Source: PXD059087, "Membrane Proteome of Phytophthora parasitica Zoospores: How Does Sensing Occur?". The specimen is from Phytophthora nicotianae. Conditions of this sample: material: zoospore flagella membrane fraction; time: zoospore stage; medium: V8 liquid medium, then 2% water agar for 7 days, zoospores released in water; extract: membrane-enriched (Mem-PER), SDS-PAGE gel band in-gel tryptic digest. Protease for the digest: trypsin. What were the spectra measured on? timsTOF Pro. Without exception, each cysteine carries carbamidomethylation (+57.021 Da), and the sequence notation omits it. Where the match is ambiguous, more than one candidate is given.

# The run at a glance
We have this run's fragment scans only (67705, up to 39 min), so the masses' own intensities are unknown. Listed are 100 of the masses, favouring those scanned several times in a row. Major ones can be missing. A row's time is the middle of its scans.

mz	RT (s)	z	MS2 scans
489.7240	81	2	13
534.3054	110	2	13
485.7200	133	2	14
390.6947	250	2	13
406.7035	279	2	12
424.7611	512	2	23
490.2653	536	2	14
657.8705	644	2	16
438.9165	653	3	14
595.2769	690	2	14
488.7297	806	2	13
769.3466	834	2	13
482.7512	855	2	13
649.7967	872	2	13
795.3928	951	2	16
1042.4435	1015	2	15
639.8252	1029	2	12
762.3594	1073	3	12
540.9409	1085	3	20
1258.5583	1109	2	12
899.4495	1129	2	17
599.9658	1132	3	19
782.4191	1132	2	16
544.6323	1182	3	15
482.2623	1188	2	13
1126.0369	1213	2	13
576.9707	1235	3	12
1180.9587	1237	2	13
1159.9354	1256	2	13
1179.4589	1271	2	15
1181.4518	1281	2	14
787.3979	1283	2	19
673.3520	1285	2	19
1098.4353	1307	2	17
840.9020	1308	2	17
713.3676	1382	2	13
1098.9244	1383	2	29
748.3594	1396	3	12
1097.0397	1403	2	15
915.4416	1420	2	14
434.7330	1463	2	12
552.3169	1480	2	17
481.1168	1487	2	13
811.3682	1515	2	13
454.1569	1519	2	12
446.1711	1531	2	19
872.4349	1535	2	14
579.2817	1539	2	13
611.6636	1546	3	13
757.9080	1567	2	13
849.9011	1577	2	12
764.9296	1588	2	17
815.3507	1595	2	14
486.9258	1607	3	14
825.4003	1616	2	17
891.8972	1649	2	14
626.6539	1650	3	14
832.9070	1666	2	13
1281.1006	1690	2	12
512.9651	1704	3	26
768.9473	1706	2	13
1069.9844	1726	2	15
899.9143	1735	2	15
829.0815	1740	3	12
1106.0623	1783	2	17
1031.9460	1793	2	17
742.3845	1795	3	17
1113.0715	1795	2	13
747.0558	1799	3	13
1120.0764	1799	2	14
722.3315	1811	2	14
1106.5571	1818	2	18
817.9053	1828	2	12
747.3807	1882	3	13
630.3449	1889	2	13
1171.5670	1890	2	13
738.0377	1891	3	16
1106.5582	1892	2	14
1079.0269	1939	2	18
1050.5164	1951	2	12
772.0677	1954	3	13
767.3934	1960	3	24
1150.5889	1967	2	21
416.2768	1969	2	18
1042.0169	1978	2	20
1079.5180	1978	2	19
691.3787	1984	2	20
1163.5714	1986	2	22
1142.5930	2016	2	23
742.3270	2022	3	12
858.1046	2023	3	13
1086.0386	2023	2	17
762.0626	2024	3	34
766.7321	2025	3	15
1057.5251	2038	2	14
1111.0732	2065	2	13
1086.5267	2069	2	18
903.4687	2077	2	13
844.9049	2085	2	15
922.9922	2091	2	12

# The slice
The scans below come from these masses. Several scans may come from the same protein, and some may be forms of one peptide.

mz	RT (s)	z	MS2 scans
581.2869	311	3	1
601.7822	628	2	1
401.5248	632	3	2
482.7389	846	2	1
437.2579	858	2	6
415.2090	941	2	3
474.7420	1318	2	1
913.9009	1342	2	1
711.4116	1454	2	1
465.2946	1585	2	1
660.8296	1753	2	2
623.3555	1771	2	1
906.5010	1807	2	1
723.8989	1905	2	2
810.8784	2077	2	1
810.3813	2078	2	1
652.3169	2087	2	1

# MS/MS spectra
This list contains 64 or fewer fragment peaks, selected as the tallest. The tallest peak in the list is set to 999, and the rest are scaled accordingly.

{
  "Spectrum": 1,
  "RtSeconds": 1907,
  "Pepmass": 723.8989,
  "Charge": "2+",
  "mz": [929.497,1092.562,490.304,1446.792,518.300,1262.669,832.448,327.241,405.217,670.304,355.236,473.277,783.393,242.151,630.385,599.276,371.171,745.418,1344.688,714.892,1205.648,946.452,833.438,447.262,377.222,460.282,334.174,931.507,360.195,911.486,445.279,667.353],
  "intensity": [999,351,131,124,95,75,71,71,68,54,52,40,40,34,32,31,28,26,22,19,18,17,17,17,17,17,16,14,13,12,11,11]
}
Match: LAGLYPSDAVEALK
Certainty: firm, 99%
Peak annotations: {"460.282": "y4", "630.385": "y6", "745.418": "y7", "832.448": "y8", "929.497": "y9", "1092.562": "y10", "1205.648": "y11", "1262.669": "y12", "667.353": "y13++", "242.151": "b3", "355.236": "b4", "518.300": "b5", "911.486": "y9-H2O", "327.241": "a4", "490.304": "a5", "714.892": "precursor-H2O++", "1446.792": "precursor", "405.217": "int. AGLY"}

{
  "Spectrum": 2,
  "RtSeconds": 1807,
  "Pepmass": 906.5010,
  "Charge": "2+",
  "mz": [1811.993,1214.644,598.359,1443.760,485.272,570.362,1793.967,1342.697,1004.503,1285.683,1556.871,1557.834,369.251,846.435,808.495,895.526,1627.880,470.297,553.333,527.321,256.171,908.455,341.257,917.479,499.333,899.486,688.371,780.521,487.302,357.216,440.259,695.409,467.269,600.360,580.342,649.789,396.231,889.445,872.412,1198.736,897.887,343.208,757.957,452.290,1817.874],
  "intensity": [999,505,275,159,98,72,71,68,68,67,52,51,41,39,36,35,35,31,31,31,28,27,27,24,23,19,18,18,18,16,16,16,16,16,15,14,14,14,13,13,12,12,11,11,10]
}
Match: LAAITGAPLSAETEAQLR
Certainty: firm, 99%
Peak annotations: {"487.302": "y4", "846.435": "y7", "917.479": "y8", "1004.503": "y9", "1214.644": "y11", "1285.683": "y12", "1342.697": "y13", "1443.760": "y14", "1627.880": "y16", "369.251": "b4", "470.297": "b5", "527.321": "b6", "598.359": "b7", "695.409": "b8", "808.495": "b9", "895.526": "b10", "452.290": "b5-H2O", "580.342": "b7-H2O", "341.257": "a4", "570.362": "a7", "1811.993": "precursor", "357.216": "int. AAIT"}

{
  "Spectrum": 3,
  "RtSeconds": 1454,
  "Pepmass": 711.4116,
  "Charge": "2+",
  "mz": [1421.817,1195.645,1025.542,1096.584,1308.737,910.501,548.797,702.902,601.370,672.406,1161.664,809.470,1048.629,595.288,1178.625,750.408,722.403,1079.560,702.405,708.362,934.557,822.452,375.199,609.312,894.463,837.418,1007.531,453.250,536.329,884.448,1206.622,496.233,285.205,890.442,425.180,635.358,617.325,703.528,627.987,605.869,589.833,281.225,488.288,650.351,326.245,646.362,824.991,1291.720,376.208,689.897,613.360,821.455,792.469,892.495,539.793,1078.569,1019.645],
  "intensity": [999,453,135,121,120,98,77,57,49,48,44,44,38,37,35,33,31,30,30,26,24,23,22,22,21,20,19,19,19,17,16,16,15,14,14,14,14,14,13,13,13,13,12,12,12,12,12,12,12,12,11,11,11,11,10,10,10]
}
Match: LLVADTHALLNNK
Certainty: firm, 99%
Peak annotations: {"375.199": "y3", "488.288": "y4", "601.370": "y5", "672.406": "y6", "809.470": "y7", "910.501": "y8", "1025.542": "y9", "1096.584": "y10", "548.797": "y10++", "1195.645": "y11", "1308.737": "y12", "326.245": "b3", "613.360": "b6", "750.408": "b7", "821.455": "b8", "1161.664": "b11", "892.495": "y8-H2O", "1007.531": "y9-H2O", "1078.569": "y10-H2O", "1079.560": "y10-NH3", "539.793": "y10-H2O++", "1178.625": "y11-NH3", "1291.720": "y12-NH3", "646.362": "y12-NH3++", "702.405": "precursor-H2O++", "702.902": "precursor-NH3++", "1421.817": "precursor", "425.180": "int. ADTH"}

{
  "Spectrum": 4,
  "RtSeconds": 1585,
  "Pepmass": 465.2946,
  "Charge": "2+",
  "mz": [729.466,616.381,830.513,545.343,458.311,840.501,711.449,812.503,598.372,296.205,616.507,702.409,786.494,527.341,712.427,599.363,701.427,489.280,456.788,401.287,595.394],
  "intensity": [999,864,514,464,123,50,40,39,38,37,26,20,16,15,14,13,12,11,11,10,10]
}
Match: VTLASGLLR
Certainty: firm, 99%
Peak annotations: {"401.287": "y3", "458.311": "y4", "545.343": "y5", "616.381": "y6", "729.466": "y7", "830.513": "y8", "598.372": "y6-H2O", "711.449": "y7-H2O", "812.503": "y8-H2O"}

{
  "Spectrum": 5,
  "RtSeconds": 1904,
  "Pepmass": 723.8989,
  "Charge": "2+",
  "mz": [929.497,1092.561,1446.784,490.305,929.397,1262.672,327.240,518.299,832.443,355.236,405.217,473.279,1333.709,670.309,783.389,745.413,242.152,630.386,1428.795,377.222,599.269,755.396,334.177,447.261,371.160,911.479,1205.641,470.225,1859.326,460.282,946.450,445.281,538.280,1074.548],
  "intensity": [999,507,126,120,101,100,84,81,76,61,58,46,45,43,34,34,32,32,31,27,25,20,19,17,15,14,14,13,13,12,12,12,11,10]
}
Same precursor as scan 1 and at about the same time. Recurring here: scan 1's y4, y6, y7, y8, y9, y10, y11 and y12.
Match: LAGLYPSDAVEALK
Certainty: firm, 99%
Peak annotations: {"460.282": "y4", "630.386": "y6", "745.413": "y7", "832.443": "y8", "929.497": "y9", "1092.561": "y10", "1205.641": "y11", "1262.672": "y12", "1333.709": "y13", "242.152": "b3", "355.236": "b4", "518.299": "b5", "911.479": "y9-H2O", "1074.548": "y10-H2O", "327.240": "a4", "490.305": "a5", "1446.784": "precursor", "334.177": "int. GLY", "371.160": "int. PSDA", "405.217": "int. AGLY", "470.225": "int. PSDAV", "599.269": "int. PSDAVE"}

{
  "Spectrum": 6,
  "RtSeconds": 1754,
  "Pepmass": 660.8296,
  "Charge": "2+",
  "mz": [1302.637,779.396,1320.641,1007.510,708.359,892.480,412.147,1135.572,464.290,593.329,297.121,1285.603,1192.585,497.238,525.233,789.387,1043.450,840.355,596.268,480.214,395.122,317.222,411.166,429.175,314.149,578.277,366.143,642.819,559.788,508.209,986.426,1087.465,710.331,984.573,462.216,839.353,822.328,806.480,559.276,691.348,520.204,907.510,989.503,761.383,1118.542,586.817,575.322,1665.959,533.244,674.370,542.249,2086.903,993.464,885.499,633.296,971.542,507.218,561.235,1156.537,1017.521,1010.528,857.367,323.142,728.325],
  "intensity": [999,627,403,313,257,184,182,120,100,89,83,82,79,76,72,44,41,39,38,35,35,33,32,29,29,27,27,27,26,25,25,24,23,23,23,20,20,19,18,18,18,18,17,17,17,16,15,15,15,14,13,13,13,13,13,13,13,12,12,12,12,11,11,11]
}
Match: QGQDLADEFGIK
Certainty: firm, 99%
Peak annotations: {"317.222": "y3", "464.290": "y4", "593.329": "y5", "708.359": "y6", "779.396": "y7", "892.480": "y8", "1007.510": "y9", "1135.572": "y10", "1192.585": "y11", "314.149": "b3", "429.175": "b4", "728.325": "b7", "857.367": "b8", "575.322": "y5-H2O", "761.383": "y7-H2O", "989.503": "y9-H2O", "1118.542": "y10-NH3", "559.276": "y10-H2O++", "297.121": "b3-NH3", "411.166": "b4-H2O", "412.147": "b4-NH3", "525.233": "b5-NH3", "596.268": "b6-NH3", "839.353": "b8-H2O", "986.426": "b9-H2O", "1043.450": "b10-H2O", "1156.537": "b11-H2O", "1320.641": "precursor"}

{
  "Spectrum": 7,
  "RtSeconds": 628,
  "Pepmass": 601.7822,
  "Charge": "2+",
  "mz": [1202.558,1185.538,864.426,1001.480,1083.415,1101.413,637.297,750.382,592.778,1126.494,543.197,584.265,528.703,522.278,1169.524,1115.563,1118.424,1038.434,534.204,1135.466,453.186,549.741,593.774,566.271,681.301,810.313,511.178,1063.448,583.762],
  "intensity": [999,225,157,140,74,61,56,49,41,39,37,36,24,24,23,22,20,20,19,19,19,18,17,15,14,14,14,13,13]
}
Match: SNHNIDEAFR
Certainty: firm, 99%
Peak annotations: {"637.297": "y5", "750.382": "y6", "864.426": "y7", "1001.480": "y8", "453.186": "b4", "566.271": "b5", "681.301": "b6", "592.778": "precursor-H2O++", "1202.558": "precursor"}

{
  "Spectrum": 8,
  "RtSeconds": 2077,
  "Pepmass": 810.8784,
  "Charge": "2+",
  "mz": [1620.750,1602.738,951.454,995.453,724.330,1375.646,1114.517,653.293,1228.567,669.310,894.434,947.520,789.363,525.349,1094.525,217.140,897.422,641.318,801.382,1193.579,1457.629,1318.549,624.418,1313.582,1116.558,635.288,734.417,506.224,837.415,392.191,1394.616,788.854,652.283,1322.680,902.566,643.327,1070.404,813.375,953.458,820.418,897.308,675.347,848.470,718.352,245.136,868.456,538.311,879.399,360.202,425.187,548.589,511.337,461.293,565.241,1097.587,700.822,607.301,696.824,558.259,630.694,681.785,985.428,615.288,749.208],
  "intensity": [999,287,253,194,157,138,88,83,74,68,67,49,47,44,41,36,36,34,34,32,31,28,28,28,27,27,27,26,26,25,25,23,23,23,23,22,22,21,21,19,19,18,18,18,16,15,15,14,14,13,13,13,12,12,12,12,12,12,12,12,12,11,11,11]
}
Match: MIFNYGGIAFTDDR isolated at M+1
Certainty: firm, 99%
Peak annotations: {"506.224": "y4", "653.293": "y5", "724.330": "y6", "837.415": "y7", "894.434": "y8", "951.454": "y9", "1114.517": "y10", "1228.567": "y11", "1375.646": "y12", "245.136": "b2", "669.310": "b5", "635.288": "y5-H2O", "652.283": "b5-NH3", "217.140": "a2", "641.318": "a5", "801.382": "precursor-H2O++", "425.187": "int. FNY"}

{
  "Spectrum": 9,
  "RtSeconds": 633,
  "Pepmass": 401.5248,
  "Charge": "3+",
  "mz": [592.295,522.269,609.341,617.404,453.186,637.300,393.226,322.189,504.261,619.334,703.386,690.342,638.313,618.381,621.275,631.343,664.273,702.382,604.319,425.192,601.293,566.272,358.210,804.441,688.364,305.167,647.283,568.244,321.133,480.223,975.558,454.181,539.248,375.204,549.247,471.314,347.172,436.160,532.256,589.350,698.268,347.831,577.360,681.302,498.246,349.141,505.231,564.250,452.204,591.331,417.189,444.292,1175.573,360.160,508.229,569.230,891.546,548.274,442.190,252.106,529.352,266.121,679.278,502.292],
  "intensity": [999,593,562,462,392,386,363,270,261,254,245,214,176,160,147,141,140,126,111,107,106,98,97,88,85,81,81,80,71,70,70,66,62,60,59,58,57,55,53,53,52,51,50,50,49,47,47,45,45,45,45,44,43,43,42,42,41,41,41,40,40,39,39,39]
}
Same neutral mass as scan 7, at another charge and at about the same time. Recurring here: scan 7's b4, b5, b6 and y5.
Match: SNHNIDEAFR
Certainty: firm, 99%
Peak annotations: {"322.189": "y2", "393.226": "y3", "522.269": "y4", "637.300": "y5", "453.186": "b4", "566.272": "b5", "681.302": "b6", "504.261": "y4-H2O", "321.133": "b3-H2O", "436.160": "b4-NH3", "549.247": "b5-NH3", "664.273": "b6-NH3", "425.192": "a4", "480.223": "int. HNID"}

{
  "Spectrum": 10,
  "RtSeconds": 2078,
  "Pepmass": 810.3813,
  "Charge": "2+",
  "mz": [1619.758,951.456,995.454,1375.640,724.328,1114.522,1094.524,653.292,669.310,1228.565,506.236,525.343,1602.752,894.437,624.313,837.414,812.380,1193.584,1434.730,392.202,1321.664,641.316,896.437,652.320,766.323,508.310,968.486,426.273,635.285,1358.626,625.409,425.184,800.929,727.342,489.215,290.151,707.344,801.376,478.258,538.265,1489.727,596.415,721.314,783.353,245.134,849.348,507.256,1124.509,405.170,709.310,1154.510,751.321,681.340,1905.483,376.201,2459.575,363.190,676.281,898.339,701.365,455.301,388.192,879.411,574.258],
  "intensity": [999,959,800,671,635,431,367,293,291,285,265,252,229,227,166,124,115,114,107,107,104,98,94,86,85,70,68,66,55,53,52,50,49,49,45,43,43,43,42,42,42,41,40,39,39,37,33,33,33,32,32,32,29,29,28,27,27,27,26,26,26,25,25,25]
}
Match: MIFNYGGIAFTDDR
Certainty: firm, 99%
Peak annotations: {"290.151": "y2", "405.170": "y3", "653.292": "y5", "724.328": "y6", "837.414": "y7", "894.437": "y8", "951.456": "y9", "1228.565": "y11", "1375.640": "y12", "245.134": "b2", "392.202": "b3", "669.310": "b5", "783.353": "b7", "896.437": "b8", "635.285": "y5-H2O", "489.215": "b4-NH3", "709.310": "b6-NH3", "766.323": "b7-NH3", "879.411": "b8-NH3", "641.316": "a5", "801.376": "precursor-H2O++", "1619.758": "precursor", "425.184": "int. FNY", "538.265": "int. IFNY"}

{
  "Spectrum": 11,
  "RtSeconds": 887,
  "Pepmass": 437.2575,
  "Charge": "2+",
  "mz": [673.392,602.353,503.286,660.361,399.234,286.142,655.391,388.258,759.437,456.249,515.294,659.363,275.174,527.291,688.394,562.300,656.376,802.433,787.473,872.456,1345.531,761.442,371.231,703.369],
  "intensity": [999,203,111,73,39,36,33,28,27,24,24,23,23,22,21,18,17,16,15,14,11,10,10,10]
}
Match: SIAVDIQK
Certainty: good, 95%
Peak annotations: {"275.174": "y2", "388.258": "y3", "503.286": "y4", "602.353": "y5", "673.392": "y6", "371.231": "b4", "286.142": "int. AVD", "456.249": "int. VDIQ"}

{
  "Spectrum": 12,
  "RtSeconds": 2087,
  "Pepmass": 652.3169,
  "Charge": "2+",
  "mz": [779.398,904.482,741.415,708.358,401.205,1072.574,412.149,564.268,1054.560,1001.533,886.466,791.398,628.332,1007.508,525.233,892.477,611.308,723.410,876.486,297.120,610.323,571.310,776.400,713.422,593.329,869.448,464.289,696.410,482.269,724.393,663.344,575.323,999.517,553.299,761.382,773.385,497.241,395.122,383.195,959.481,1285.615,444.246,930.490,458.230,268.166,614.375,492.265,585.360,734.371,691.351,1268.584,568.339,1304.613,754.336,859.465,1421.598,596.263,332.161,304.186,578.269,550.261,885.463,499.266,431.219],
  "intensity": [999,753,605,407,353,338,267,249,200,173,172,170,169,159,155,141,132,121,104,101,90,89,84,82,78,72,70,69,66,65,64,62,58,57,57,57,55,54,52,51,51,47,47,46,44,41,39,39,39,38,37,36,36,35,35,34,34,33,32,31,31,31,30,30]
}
Relative to scan 6, the neutral mass is about 17.03 Da lighter. The peaks in common include scan 6's y4, y5, y6, y7, y8 and y9. Shifted by that mass: that scan's b3 to 297.120, b4 to 412.149.
Match: [Gln->pyro-Glu]-QGQDLADEFGIK
Certainty: firm, 99%
Peak annotations: {"464.289": "y4", "593.329": "y5", "708.358": "y6", "779.398": "y7", "892.477": "y8", "1007.508": "y9", "297.120": "b3", "412.149": "b4", "525.233": "b5", "596.263": "b6", "575.323": "y5-H2O", "761.382": "y7-H2O", "395.122": "b4-NH3"}

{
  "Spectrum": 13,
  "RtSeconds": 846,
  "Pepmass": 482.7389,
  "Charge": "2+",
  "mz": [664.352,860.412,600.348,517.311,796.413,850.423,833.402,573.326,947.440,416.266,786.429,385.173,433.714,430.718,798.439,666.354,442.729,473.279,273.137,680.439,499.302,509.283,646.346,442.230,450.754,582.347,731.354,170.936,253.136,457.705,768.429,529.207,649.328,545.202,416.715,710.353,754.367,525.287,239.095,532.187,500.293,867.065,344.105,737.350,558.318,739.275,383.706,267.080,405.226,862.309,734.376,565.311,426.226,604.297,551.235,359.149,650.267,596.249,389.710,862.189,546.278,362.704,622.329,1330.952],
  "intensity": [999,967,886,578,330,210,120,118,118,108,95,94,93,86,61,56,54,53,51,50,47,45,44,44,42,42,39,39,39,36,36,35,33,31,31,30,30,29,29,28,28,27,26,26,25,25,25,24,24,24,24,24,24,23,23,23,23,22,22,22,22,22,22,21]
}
Match: NWM[Oxidation]TQIR
Certainty: firm, 98%
Peak annotations: {"416.266": "y3", "517.311": "y4", "664.352": "y5", "850.423": "y6", "499.302": "y4-H2O", "600.348": "y5-CH4SO", "646.346": "y5-H2O", "786.429": "y6-CH4SO", "833.402": "y6-NH3", "416.715": "y6-H2O++", "532.187": "b4-NH3", "273.137": "a2"}

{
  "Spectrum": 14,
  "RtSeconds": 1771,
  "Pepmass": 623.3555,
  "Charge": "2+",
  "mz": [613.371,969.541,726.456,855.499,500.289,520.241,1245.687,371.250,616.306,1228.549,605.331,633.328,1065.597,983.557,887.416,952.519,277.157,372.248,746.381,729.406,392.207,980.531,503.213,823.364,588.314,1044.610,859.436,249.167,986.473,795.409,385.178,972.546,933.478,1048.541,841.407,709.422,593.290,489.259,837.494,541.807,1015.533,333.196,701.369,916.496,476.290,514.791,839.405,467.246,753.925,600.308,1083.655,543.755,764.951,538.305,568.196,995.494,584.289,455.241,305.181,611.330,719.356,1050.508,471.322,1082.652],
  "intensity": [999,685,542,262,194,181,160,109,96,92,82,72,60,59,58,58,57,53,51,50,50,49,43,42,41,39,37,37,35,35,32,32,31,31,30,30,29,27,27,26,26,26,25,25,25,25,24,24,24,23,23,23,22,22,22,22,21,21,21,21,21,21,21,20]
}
Match: YLNEILEPVR
Certainty: good, 90%
Peak annotations: {"500.289": "y4", "613.371": "y5", "726.456": "y6", "855.499": "y7", "969.541": "y8", "277.157": "b2", "520.241": "b4", "633.328": "b5", "709.422": "y6-NH3", "837.494": "y7-H2O", "952.519": "y8-NH3", "1065.597": "y9-NH3", "503.213": "b4-NH3", "616.306": "b5-NH3", "605.331": "a5", "1245.687": "precursor"}

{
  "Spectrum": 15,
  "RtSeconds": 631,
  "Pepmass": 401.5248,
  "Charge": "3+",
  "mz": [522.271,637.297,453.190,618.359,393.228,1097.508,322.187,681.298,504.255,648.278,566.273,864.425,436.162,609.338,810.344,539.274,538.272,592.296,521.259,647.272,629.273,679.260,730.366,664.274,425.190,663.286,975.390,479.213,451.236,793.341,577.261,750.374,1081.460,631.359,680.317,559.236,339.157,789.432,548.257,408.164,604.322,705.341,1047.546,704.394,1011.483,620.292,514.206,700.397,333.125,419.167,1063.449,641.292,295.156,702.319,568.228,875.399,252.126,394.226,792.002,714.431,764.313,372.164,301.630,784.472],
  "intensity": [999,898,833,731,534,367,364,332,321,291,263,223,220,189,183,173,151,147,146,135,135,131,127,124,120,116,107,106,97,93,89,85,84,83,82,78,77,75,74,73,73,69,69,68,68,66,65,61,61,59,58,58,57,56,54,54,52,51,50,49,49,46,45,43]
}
Same precursor as scan 9 and at about the same time. The peaks in common include scan 9's b4, b5, b6, y2, y3, y4 and y5.
Match: SNHNIDEAFR
Certainty: firm, 99%
Peak annotations: {"322.187": "y2", "393.228": "y3", "522.271": "y4", "637.297": "y5", "750.374": "y6", "864.425": "y7", "453.190": "b4", "566.273": "b5", "681.298": "b6", "810.344": "b7", "504.255": "y4-H2O", "1097.508": "y9-H2O", "436.162": "b4-NH3", "548.257": "b5-H2O", "663.286": "b6-H2O", "664.274": "b6-NH3", "425.190": "a4"}

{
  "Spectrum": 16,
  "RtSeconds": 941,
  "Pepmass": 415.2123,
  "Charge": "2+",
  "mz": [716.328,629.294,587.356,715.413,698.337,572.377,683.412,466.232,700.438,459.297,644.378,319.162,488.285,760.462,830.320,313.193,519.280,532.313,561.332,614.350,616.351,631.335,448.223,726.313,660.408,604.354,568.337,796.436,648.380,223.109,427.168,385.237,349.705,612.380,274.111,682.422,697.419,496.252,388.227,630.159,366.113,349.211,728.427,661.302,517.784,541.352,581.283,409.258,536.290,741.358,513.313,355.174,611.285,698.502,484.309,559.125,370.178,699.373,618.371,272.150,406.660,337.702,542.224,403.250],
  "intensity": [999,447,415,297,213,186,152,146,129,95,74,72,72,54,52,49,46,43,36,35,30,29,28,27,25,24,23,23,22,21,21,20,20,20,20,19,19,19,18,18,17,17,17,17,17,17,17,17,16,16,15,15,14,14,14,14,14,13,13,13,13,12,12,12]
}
Match: LSYFDGK
Certainty: fair, 65%
Other candidates: something else (speculative, 35%)
Peak annotations: {"319.162": "y3", "466.232": "y4", "629.294": "y5", "716.328": "y6", "448.223": "y4-H2O", "611.285": "y5-H2O"}

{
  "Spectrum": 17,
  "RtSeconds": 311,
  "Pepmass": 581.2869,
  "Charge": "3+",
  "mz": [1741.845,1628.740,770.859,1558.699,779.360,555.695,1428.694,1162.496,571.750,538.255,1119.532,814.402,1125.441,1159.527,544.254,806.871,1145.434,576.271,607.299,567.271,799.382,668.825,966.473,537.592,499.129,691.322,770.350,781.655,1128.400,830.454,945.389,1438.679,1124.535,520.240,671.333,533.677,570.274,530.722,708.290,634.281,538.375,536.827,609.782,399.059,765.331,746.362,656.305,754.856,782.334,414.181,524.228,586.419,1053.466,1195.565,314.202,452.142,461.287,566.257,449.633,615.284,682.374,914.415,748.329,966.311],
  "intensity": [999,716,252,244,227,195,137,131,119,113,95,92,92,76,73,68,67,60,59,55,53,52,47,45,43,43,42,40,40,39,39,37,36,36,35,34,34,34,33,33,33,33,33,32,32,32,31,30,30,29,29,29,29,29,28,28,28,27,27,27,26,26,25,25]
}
Match: LAESEHDRLDVAN[Deamidated]GSK
Certainty: good, 85%
Other candidates: something else (speculative, 15%)
Peak annotations: {"691.322": "y7", "671.333": "y12++", "1428.694": "y13", "779.360": "y14++", "1628.740": "y15", "782.334": "b7", "668.825": "b12++", "754.856": "b14++", "1195.565": "y11-NH3", "770.350": "y14-H2O++", "770.859": "y14-NH3++", "1741.845": "precursor"}

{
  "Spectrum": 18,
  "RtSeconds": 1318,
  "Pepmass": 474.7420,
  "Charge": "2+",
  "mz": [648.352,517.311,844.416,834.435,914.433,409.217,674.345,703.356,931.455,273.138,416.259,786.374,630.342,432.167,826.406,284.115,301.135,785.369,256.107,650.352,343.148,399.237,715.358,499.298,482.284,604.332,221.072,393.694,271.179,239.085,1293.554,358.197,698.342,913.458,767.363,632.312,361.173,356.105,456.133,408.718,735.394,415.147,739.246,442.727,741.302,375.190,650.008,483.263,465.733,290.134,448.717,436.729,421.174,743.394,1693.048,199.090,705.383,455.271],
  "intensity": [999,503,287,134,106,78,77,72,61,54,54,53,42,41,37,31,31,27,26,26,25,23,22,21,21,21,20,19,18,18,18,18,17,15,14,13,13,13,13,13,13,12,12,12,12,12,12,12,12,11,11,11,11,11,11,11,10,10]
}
Against scan 13, the neutral mass is about 15.99 Da lighter. Shared peaks include scan 13's y3 and y4. Shifted by that mass: that scan's y5 to 648.352, y6 to 834.435.
Match: NWMTQIR
Certainty: firm, 99%
Peak annotations: {"416.259": "y3", "517.311": "y4", "648.352": "y5", "834.435": "y6", "301.135": "b2", "432.167": "b3", "271.179": "y2-NH3", "399.237": "y3-NH3", "499.298": "y4-H2O", "630.342": "y5-H2O", "408.718": "y6-H2O++", "415.147": "b3-NH3", "273.138": "a2", "465.733": "precursor-H2O++"}

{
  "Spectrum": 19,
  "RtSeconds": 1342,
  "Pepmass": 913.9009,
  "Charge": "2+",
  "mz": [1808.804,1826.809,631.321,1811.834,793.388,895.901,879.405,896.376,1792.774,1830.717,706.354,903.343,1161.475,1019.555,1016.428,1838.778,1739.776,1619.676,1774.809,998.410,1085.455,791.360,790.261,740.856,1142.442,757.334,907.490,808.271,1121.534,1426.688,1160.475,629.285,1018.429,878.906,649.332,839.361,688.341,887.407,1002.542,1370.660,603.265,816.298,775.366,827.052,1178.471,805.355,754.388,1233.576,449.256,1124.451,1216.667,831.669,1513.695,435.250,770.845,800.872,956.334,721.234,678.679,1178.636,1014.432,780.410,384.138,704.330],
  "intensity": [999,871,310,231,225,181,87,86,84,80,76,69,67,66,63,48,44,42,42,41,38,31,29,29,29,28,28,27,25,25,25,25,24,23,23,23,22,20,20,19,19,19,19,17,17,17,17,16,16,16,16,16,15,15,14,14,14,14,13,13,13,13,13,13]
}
Match: not identified

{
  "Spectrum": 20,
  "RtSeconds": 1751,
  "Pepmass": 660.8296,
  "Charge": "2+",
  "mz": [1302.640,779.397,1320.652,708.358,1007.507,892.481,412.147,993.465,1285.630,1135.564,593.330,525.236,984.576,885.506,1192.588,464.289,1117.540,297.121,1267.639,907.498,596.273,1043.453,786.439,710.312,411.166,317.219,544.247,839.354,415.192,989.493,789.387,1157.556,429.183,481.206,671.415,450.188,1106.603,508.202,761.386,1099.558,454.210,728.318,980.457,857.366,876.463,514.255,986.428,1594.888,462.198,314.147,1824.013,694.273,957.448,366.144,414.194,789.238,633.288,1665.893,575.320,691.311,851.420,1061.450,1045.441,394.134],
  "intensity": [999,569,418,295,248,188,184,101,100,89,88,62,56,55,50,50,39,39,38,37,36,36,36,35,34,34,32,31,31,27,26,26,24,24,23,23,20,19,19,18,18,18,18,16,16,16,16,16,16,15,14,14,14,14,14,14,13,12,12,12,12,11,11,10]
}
The same precursor as scan 6 and at about the same time. The peaks in common include that scan's y4, y5, y6, y7, y8, y9, y10 and y11.
Match: QGQDLADEFGIK
Certainty: firm, 99%
Peak annotations: {"317.219": "y3", "464.289": "y4", "593.330": "y5", "708.358": "y6", "779.397": "y7", "892.481": "y8", "1007.507": "y9", "1135.564": "y10", "1192.588": "y11", "314.147": "b3", "728.318": "b7", "857.366": "b8", "1061.450": "b10", "575.320": "y5-H2O", "761.386": "y7-H2O", "989.493": "y9-H2O", "297.121": "b3-NH3", "411.166": "b4-H2O", "412.147": "b4-NH3", "525.236": "b5-NH3", "596.273": "b6-NH3", "710.312": "b7-H2O", "839.354": "b8-H2O", "986.428": "b9-H2O", "1043.453": "b10-H2O", "1320.652": "precursor"}

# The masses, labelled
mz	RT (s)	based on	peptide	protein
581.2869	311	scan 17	LAESEHDRLDVAN[Deamidated]GSK	Uncharacterized protein (W2GTL4)
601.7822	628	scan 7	SNHNIDEAFR	Uncharacterized protein (W2GTL4)
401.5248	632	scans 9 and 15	SNHNIDEAFR	Uncharacterized protein (W2GTL4)
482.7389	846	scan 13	NWM[Oxidation]TQIR	Uncharacterized protein (W2GTL4)
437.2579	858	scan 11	SIAVDIQK	Uncharacterized protein (W2GTL4)
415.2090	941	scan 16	LSYFDGK (uncertain)	Calcium-binding protein (A0A0W8CVZ7), if the peptide is right
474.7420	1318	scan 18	NWMTQIR	Uncharacterized protein (W2GTL4)
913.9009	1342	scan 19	unknown	-
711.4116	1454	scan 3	LLVADTHALLNNK	tyrosine--tRNA ligase (W2MUC0)
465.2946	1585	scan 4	VTLASGLLR	tyrosine--tRNA ligase (W2MUC0)
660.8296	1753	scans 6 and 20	QGQDLADEFGIK	Uncharacterized protein (W2GTL4)
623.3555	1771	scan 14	YLNEILEPVR	tyrosine--tRNA ligase (W2MUC0)
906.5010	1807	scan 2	LAAITGAPLSAETEAQLR	tyrosine--tRNA ligase (W2MUC0)
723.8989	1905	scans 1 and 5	LAGLYPSDAVEALK	Calcium-binding protein (A0A0W8CVZ7)
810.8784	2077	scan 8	MIFNYGGIAFTDDR isolated at M+1	Calcium-binding protein (A0A0W8CVZ7)
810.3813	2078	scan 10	MIFNYGGIAFTDDR	Calcium-binding protein (A0A0W8CVZ7)
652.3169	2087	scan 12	[Gln->pyro-Glu]-QGQDLADEFGIK	Uncharacterized protein (W2GTL4)

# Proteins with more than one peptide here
- Scans 1, 5, 8 and 10: 2 peptides of Calcium-binding protein (AM587_10002752, A0A0W8CVZ7). These scans cover residues 22-35 and 76-89 of its 200 residues. Scan 16 may belong here too.
- Scans 2, 3, 4 and 14: 4 peptides of tyrosine--tRNA ligase (AM588_10010592, W2MUC0). These scans cover residues 45-62, 83-91, 107-119 and 734-743 of its 765 residues.
- Scans 6, 7, 9, 11, 12, 13, 15, 17, 18 and 20: 5 peptides of Uncharacterized protein (L914_09504, W2GTL4). These scans cover residues 103-109, 138-149, 157-174 and 176-191 of its 207 residues.